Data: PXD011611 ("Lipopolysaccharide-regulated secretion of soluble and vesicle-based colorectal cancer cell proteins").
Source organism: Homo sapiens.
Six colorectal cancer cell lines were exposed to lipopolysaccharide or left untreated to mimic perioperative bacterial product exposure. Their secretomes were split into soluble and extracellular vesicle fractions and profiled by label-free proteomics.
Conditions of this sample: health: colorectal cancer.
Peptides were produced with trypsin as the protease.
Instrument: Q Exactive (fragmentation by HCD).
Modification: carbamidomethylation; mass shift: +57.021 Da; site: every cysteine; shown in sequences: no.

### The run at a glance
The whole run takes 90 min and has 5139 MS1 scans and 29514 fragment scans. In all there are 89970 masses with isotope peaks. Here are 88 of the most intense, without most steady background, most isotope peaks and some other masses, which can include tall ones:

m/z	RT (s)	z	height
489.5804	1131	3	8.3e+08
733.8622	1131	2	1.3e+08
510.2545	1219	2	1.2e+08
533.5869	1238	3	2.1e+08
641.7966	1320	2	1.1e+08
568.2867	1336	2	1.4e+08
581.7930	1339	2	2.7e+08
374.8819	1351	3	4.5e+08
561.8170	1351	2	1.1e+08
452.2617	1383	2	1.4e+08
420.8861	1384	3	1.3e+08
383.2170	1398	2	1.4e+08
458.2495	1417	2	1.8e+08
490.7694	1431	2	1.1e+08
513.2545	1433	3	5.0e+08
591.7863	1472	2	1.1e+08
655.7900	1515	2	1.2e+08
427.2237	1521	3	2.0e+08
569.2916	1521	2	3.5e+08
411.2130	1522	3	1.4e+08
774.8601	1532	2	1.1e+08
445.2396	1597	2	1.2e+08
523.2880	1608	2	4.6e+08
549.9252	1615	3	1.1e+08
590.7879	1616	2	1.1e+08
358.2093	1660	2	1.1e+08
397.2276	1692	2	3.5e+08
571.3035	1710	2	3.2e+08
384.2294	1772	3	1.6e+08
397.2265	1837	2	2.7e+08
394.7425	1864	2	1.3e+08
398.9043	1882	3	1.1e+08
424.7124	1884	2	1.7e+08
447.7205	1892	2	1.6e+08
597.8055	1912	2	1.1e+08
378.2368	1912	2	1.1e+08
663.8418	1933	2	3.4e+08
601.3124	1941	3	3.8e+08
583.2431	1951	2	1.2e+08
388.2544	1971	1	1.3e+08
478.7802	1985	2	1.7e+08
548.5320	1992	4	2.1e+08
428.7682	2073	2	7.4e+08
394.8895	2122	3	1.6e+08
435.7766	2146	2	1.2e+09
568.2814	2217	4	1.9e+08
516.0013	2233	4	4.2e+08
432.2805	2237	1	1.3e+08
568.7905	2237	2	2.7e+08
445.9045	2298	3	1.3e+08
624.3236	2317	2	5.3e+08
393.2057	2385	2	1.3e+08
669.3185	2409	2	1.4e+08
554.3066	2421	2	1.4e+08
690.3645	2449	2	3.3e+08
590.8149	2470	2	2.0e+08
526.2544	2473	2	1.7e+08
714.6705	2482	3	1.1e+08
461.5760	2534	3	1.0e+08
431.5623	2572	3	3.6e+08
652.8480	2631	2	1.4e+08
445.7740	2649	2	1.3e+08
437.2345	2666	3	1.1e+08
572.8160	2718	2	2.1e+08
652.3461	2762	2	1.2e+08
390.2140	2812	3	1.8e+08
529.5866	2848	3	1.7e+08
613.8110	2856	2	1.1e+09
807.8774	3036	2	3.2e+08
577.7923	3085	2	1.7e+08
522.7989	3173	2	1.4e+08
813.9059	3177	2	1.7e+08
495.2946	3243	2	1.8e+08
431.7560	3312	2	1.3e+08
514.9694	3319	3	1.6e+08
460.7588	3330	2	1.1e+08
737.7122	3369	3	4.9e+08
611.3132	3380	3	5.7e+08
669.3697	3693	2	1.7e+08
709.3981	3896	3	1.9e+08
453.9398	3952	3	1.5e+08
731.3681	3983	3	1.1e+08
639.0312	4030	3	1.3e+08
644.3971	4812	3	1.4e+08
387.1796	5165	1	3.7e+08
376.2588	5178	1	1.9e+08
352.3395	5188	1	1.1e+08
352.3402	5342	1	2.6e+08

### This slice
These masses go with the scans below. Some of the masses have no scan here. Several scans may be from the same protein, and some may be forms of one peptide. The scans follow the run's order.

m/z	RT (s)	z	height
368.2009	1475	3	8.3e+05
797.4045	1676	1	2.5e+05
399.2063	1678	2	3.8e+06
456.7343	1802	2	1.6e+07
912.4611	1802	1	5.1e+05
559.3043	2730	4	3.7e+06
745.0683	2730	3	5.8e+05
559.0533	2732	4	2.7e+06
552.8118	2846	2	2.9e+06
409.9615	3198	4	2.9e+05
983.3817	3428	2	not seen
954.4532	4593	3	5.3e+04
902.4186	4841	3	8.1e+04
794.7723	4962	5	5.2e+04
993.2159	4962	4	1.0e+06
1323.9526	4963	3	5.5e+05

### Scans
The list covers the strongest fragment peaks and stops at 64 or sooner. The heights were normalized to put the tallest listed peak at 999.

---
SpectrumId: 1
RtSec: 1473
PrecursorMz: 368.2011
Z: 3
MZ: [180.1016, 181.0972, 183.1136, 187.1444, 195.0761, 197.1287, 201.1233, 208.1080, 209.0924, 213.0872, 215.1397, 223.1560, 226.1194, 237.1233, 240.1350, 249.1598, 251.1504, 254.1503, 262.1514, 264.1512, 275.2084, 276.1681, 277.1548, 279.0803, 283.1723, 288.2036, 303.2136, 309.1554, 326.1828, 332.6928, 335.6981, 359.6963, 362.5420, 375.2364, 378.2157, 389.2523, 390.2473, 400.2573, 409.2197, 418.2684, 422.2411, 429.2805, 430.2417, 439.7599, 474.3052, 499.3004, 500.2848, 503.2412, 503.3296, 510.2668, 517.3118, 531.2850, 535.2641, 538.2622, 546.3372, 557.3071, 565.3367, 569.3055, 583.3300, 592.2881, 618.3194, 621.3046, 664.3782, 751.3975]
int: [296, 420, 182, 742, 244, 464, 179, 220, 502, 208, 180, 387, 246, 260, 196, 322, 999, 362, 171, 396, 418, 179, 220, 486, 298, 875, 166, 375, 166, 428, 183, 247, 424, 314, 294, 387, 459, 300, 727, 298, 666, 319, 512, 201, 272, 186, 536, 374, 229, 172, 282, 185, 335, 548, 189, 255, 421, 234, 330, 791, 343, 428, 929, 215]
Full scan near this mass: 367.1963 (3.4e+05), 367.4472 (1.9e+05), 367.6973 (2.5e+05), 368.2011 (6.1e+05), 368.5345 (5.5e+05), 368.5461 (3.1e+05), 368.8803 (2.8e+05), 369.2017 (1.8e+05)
Leading candidate: IHTSEKPYK (prob. 40%); or LHTSEKPYK (prob. 40%); or something else (prob. 20%)
Peak labels (top candidate):
y(5) 664.3782
y(5)(2+) 332.6928
y(6) 751.3975
b(2) 251.1504
y(4)-H2O 517.3118
a(2) 223.1560

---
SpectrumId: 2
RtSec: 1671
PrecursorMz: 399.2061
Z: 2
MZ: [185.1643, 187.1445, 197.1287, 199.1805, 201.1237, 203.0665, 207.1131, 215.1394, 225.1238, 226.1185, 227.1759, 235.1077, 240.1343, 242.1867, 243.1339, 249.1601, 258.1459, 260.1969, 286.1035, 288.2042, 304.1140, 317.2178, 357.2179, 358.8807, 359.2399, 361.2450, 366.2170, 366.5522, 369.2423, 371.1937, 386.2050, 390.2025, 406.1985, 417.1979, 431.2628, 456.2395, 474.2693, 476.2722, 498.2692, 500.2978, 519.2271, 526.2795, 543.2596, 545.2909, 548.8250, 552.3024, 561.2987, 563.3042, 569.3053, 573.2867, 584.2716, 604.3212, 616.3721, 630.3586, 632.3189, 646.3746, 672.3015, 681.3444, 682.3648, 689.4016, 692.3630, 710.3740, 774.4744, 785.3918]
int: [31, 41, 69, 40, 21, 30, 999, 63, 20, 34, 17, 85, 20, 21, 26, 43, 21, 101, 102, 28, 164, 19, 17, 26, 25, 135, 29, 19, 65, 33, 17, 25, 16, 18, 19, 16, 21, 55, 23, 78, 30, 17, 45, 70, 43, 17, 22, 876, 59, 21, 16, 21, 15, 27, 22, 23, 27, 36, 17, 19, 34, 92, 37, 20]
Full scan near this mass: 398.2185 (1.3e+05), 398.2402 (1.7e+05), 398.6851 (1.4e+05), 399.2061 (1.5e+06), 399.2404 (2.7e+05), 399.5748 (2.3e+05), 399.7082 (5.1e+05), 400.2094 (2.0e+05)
Leading candidate: SFSDTLK (prob. 99%)
Peak labels:
y(2) 260.1969
y(3) 361.2450
y(4) 476.2722
y(5) 563.3042
y(6) 710.3740
b(2) 235.1077
y(2)-H2O 242.1867
y(5)-H2O 545.2909
y(6)-H2O 692.3630
a(2) 207.1131
prec-H2O(2+) 390.2025
TL-CO internal 187.1445
TL-H2O internal 197.1287
SD internal 203.0665
TL internal 215.1394
SDT-H2O internal 286.1035
SDT internal 304.1140
SDTL internal 417.1979

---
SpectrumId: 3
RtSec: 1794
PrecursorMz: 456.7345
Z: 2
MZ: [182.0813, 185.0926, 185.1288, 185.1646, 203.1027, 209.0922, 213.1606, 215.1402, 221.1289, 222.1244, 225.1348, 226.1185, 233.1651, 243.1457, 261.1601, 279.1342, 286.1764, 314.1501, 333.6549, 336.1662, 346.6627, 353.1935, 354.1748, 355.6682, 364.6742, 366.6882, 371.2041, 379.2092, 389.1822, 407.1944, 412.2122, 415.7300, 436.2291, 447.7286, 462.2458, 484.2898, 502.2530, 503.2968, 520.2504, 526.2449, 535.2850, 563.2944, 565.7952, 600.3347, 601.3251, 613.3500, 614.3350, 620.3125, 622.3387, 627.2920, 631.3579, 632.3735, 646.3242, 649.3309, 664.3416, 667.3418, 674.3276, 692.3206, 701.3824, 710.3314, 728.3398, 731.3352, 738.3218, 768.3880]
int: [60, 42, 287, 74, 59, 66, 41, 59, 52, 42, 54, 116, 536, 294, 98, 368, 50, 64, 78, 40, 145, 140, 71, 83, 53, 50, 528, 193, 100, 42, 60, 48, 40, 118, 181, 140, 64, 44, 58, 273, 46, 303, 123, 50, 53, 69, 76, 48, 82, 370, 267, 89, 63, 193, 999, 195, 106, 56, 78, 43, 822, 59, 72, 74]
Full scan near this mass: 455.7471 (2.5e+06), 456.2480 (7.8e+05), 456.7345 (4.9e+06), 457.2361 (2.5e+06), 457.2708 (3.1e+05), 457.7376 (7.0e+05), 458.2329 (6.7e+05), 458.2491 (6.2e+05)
Leading candidate: ALTTM(ox)GFR (prob. 99%)
Peak labels:
y(3) 379.2092
y(4) 526.2449
y(5) 627.2920
y(5)(2+) 314.1501
y(6) 728.3398
y(6)(2+) 364.6742
b(2) 185.1288
b(3) 286.1764
y(4)-CH4SO 462.2458
y(5)-CH4SO 563.2944
y(6)-CH4SO 664.3416
y(6)-H2O 710.3314
y(6)-H2O(2+) 355.6682
y(7)-H2O(2+) 412.2122
prec-H2O(2+) 447.7286
Apparently also in the isolation window: FLNKQPY [z=2] - y(1) 182.0813, b(2) 261.1601, y(2) 279.1342, y(3) 407.1944, b(4) 503.2968, y(4) 535.2850, b(5) 631.3579, y(5) 649.3309

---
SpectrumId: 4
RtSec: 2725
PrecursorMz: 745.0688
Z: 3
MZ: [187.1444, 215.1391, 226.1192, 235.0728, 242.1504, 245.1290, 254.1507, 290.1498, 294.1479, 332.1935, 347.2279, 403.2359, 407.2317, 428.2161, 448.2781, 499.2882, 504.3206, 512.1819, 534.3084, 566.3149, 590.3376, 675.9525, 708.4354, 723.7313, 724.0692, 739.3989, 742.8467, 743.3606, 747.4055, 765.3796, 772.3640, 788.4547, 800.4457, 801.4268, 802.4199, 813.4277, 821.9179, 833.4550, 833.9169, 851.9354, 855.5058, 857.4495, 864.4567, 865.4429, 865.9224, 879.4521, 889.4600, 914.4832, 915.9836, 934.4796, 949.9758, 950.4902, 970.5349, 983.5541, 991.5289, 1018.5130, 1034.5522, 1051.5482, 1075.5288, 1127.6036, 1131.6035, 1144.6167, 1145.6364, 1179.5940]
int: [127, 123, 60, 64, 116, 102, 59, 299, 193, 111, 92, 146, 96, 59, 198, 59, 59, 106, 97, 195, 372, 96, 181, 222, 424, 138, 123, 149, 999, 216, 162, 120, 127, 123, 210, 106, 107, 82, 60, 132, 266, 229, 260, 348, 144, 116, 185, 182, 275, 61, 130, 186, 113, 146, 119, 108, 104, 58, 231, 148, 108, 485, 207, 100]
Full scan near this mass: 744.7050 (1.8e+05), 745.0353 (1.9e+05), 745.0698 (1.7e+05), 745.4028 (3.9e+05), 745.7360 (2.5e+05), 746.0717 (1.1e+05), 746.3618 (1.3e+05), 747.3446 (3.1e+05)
Leading candidate: AAFIKAEKENPGLTQDIIM(ox)K (prob. 90%)
Peak labels:
y(2) 294.1479
y(3) 407.2317
y(7) 864.4567
y(9) 1034.5522
y(10) 1131.6035
y(10)(2+) 566.3149
y(15)(2+) 851.9354
y(16)(2+) 915.9836
b(3) 290.1498
b(4) 403.2359
b(16)(2+) 857.4495
b(18)(2+) 970.5349
y(7)-CH4SO 800.4457
y(10)-CH4SO(2+) 534.3084
prec-CH4SO(3+) 723.7313
prec-NH3(3+) 739.3989
prec-CH4SO(3+)+i 724.0692

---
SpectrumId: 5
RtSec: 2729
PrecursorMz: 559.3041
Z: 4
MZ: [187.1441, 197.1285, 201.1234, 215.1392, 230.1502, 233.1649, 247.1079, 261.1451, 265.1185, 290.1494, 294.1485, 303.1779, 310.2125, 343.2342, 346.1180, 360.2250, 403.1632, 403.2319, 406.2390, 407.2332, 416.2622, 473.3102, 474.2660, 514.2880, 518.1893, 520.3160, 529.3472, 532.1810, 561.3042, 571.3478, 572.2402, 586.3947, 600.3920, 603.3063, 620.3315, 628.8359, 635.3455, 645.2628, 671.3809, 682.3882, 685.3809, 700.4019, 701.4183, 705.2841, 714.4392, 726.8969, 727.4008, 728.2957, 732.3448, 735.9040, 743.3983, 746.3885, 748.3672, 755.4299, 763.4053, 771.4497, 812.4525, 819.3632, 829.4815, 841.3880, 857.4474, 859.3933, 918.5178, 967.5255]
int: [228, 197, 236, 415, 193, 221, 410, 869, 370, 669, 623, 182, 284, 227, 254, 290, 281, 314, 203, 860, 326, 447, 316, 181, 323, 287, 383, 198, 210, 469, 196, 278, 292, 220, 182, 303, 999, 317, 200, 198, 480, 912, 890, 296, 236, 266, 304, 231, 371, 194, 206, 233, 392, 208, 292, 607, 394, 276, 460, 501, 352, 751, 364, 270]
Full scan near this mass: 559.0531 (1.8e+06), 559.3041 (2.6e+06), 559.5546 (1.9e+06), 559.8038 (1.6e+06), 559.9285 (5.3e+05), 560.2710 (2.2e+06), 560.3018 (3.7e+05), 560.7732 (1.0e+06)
Leading candidate: AAFIKAEKENPGLTQDIIM(ox)K at M+1 (prob. 90%)
Peak labels:
y(2) 294.1485
y(3) 407.2332
y(4) 520.3160
y(5) 635.3455
y(6) 763.4053
b(3) 290.1494
b(4) 403.2319
b(12)(2+) 628.8359
b(13)(2+) 685.3809
b(14)(2+) 735.9040
b(16)(2+) 857.4474
y(2)-CH4SO 230.1502
y(3)-CH4SO 343.2342
y(5)-CH4SO 571.3478
b(12)-NH3(2+) 620.3315
b(14)-H2O(2+) 726.8969
b(14)-H2O(2+)+i 727.4008

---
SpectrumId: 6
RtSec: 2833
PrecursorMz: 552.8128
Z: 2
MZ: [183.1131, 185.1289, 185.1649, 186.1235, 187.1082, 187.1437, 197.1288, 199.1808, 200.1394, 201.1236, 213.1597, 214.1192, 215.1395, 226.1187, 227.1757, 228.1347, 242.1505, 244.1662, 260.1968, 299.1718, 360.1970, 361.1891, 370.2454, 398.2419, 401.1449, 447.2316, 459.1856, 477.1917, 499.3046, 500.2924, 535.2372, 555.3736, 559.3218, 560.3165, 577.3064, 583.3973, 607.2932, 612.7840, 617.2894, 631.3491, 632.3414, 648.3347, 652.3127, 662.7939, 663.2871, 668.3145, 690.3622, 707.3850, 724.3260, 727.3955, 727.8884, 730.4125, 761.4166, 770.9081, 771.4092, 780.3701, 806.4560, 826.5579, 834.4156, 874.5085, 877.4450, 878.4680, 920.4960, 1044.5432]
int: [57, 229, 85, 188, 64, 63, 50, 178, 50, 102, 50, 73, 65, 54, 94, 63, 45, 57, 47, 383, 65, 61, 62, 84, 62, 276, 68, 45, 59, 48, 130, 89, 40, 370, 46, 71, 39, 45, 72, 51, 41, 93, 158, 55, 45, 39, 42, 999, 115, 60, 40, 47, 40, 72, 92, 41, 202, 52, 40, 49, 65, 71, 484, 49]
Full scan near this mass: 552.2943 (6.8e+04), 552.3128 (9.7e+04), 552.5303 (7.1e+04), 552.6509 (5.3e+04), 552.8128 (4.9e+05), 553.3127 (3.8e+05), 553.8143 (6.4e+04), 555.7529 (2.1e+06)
Leading candidate: not identified

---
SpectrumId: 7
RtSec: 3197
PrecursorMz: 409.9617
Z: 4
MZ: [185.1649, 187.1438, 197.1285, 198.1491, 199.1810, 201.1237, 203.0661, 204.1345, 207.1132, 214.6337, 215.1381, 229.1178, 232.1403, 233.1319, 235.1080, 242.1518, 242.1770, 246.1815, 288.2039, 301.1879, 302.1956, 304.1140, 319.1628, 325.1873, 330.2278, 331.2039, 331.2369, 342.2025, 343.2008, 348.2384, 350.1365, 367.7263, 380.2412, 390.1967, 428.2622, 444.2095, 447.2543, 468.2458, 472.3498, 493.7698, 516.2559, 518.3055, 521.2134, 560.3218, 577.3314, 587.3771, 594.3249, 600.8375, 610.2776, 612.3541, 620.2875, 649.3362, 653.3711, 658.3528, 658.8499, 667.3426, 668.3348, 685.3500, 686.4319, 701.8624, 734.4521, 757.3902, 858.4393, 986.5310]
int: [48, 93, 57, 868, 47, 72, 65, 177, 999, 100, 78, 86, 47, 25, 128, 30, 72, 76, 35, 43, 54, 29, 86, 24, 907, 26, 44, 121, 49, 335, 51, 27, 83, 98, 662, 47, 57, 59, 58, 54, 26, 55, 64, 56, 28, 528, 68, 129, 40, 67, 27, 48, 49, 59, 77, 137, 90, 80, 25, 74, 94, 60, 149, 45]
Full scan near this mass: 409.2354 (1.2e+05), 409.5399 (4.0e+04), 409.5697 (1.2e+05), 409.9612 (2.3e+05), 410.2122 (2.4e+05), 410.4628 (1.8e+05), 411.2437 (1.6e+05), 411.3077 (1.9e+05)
Leading candidate: SFSDTLKTYFKDGK (prob. 99%)
Peak labels:
y(2) 204.1345
y(3) 319.1628
y(4) 447.2543
y(5) 594.3249
y(6) 757.3902
y(7) 858.4393
y(8) 986.5310
y(8)(2+) 493.7698
y(10)(2+) 600.8375
y(11)(2+) 658.3528
y(12)(2+) 701.8624
y(12)(3+) 468.2458
b(2) 235.1080
b(7)(2+) 390.1967
y(11)-H2O(2+) 649.3362
a(2) 207.1132
SDT internal 304.1140
FSD internal 350.1365
y(11)(2+)+i 658.8499

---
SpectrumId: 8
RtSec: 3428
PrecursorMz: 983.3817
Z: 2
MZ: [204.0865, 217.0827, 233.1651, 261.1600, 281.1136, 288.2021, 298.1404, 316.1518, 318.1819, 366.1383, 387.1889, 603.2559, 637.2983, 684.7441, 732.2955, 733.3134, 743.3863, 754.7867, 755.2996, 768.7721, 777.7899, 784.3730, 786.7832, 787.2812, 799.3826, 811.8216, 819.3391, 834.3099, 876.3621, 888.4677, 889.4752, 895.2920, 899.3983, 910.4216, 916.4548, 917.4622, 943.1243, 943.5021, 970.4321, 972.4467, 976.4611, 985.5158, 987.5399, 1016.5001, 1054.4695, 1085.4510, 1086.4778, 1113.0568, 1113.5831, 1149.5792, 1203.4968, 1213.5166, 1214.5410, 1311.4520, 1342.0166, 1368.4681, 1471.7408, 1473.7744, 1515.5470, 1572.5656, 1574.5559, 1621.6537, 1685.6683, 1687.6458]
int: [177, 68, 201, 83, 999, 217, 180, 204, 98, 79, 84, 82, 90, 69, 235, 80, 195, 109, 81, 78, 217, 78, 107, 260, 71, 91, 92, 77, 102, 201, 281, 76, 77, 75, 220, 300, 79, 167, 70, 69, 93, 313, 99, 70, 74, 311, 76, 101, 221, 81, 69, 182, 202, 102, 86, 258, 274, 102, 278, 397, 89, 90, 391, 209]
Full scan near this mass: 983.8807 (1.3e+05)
Leading candidate: KEESEESDDDM(ox)GFGLFD (prob. 99%)
Peak labels:
y(2) 281.1136
b(3) 387.1889
b(5) 603.2559
b(6) 732.2955
b(7) 819.3391
b(11) 1311.4520
b(12) 1368.4681
b(12)(2+) 684.7441
b(13) 1515.5470
b(14) 1572.5656
b(14)(2+) 786.7832
b(15) 1685.6683
y(6)-H2O 637.2983
b(14)-H2O(2+) 777.7899
b(15)-CH4SO 1621.6537
b(15)-H2O(2+) 834.3099
FGL internal 318.1819

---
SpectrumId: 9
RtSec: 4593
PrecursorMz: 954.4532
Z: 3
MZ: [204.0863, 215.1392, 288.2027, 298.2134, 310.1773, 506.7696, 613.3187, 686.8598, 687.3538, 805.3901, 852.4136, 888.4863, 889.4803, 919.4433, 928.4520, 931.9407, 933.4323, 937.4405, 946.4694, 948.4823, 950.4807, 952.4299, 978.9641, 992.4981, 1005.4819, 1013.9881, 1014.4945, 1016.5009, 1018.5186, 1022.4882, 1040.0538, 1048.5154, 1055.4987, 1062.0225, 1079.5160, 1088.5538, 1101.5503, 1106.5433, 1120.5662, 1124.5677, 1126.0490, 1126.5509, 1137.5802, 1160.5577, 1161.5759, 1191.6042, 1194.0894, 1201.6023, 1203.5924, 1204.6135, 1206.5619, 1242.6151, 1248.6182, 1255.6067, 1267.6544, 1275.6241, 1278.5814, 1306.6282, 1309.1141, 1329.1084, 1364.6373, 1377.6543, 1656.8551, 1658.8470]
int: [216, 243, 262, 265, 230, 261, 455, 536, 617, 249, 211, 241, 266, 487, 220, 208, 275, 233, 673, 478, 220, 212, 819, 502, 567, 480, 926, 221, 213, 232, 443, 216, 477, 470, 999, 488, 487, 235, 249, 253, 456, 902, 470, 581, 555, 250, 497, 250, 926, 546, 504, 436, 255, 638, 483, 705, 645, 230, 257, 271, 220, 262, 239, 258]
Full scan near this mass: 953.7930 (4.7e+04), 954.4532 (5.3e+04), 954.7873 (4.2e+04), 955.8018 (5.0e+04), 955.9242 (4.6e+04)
Leading candidate: RRDTAQQGVVNFPYDDFIQCVM(ox)SV (prob. 90%)
Peak labels:
b(9)(2+) 506.7696
b(11)(2+) 613.3187
b(12)(2+) 686.8598
b(16)(2+) 931.9407
b(17)(2+) 1005.4819
b(18)(2+) 1062.0225
b(19)(2+) 1126.0490
b(21)(2+) 1255.6067
b(22)(2+) 1329.1084
b(19)(2+)+i 1126.5509

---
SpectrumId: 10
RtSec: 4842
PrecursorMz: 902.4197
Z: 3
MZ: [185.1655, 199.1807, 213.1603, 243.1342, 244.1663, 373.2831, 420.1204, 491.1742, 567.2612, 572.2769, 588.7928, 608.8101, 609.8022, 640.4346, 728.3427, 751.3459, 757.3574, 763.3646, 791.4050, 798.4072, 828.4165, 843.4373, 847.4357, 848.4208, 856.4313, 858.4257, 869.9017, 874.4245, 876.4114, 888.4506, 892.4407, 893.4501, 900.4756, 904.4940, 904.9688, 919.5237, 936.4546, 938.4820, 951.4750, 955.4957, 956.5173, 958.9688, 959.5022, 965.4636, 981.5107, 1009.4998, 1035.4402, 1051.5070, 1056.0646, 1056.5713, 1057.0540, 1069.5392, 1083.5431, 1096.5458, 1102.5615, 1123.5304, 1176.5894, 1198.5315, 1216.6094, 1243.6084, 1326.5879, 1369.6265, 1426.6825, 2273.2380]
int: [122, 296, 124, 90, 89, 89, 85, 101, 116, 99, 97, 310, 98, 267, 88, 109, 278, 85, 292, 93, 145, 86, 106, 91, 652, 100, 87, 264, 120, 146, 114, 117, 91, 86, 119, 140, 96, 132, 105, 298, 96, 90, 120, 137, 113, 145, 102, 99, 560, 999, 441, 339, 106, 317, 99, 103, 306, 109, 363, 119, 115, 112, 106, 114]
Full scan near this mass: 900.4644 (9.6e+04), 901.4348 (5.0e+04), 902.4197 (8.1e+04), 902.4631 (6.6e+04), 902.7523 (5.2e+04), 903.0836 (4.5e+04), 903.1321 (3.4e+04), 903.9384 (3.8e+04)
Leading candidate: RDTAQQGVVNFPYDDFIQCVM(ox)SV (prob. 90%)
Peak labels:
b(5) 572.2769
b(7) 757.3574
b(8) 856.4313
b(9) 955.4957
b(10) 1069.5392
b(11) 1216.6094
b(11)(2+) 608.8101
b(9)-NH3 938.4820
PYDD internal 491.1742

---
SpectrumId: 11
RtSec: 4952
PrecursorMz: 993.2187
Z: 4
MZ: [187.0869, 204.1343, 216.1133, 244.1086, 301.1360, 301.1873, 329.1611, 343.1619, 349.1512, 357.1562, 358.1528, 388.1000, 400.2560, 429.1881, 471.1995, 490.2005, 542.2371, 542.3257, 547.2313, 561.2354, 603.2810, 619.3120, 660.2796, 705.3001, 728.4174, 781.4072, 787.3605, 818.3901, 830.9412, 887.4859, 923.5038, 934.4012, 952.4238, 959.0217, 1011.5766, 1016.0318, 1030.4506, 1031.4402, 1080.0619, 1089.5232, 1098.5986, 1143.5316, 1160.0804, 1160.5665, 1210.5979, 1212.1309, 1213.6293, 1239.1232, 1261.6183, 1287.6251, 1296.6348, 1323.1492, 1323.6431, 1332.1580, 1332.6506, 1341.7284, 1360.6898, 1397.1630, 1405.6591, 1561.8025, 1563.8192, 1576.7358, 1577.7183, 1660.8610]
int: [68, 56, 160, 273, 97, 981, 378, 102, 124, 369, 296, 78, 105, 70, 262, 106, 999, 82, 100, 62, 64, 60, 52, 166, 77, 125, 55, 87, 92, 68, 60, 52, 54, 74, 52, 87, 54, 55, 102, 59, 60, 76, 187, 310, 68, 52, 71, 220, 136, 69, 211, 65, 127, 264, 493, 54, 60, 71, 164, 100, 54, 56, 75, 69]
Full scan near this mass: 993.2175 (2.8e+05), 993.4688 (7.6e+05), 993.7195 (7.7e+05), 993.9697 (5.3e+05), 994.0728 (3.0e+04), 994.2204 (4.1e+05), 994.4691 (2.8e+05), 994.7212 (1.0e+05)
Leading candidate: (ac)-AGWNAYIDNLM(ox)ADGTCQDAAIVGYKDSPSVWAAVPGK (prob. 99%)
Peak labels:
y(2) 204.1343
y(3) 301.1873
y(4) 400.2560
y(6) 542.3257
y(7) 728.4174
y(10) 1011.5766
y(11) 1098.5986
y(12) 1213.6293
y(13) 1341.7284
y(15) 1561.8025
y(15)(2+) 781.4072
y(16) 1660.8610
y(16)(2+) 830.9412
y(17)(2+) 887.4859
y(20)(2+) 1016.0318
y(21)(2+) 1080.0619
y(22)(2+) 1160.0804
y(23)(2+) 1210.5979
y(24)(2+) 1239.1232
y(25)(2+) 1296.6348
y(26)(2+) 1332.1580
y(27)(2+) 1405.6591
y(30)(2+) 1576.7358
y(32)(3+) 1143.5316
b(3) 357.1562
b(4) 471.1995
b(5) 542.2371
b(6) 705.3001
b(7) 818.3901
y(25)-H2O(2+) 1287.6251
y(26)-H2O(2+) 1323.1492
y(26)-NH3(2+) 1323.6431
y(27)-NH3(2+) 1397.1630
a(3) 329.1611
GW-CO internal 216.1133
GW internal 244.1086
IDN internal 343.1619
NAY internal 349.1512
GWN internal 358.1528
GWNA internal 429.1881
DNLM(ox) internal 490.2005
y(26)(2+)+i 1332.6506

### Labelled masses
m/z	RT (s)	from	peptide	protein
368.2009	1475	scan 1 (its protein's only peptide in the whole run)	IHTSEKPYK (I or L uncertain)	ZNF667 (or a close relative) (rests on one peptide)
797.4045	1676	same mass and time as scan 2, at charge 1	SFSDTLK	PDCD10
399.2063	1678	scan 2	SFSDTLK	PDCD10
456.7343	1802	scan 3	ALTTM(ox)GFR	SRI
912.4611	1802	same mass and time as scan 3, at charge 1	ALTTM(ox)GFR	SRI
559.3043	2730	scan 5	AAFIKAEKENPGLTQDIIM(ox)K at M+1	PDCD10
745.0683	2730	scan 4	AAFIKAEKENPGLTQDIIM(ox)K	PDCD10
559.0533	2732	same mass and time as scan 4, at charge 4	AAFIKAEKENPGLTQDIIM(ox)K	PDCD10
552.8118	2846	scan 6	unknown	-
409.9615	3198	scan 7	SFSDTLKTYFKDGK	PDCD10
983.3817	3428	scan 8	KEESEESDDDM(ox)GFGLFD	RPLP2 (or a close relative)
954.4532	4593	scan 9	RRDTAQQGVVNFPYDDFIQCVM(ox)SV	SRI
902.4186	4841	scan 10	RDTAQQGVVNFPYDDFIQCVM(ox)SV	SRI
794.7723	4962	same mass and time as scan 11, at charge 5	(ac)-AGWNAYIDNLM(ox)ADGTCQDAAIVGYKDSPSVWAAVPGK	PFN1
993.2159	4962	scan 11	(ac)-AGWNAYIDNLM(ox)ADGTCQDAAIVGYKDSPSVWAAVPGK	PFN1
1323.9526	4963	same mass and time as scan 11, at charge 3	(ac)-AGWNAYIDNLM(ox)ADGTCQDAAIVGYKDSPSVWAAVPGK	PFN1

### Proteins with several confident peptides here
- Scans 2, 4, 5 and 7: 3 peptides of Programmed cell death protein 10 (PDCD10, Q9BUL8). These scans cover residues 46-65 and 173-186 of its 212 residues.
- Scans 3, 9 and 10: 3 peptides of Sorcin (SRI, P30626). These scans cover residues 128-135 and 175-198 of its 198 residues.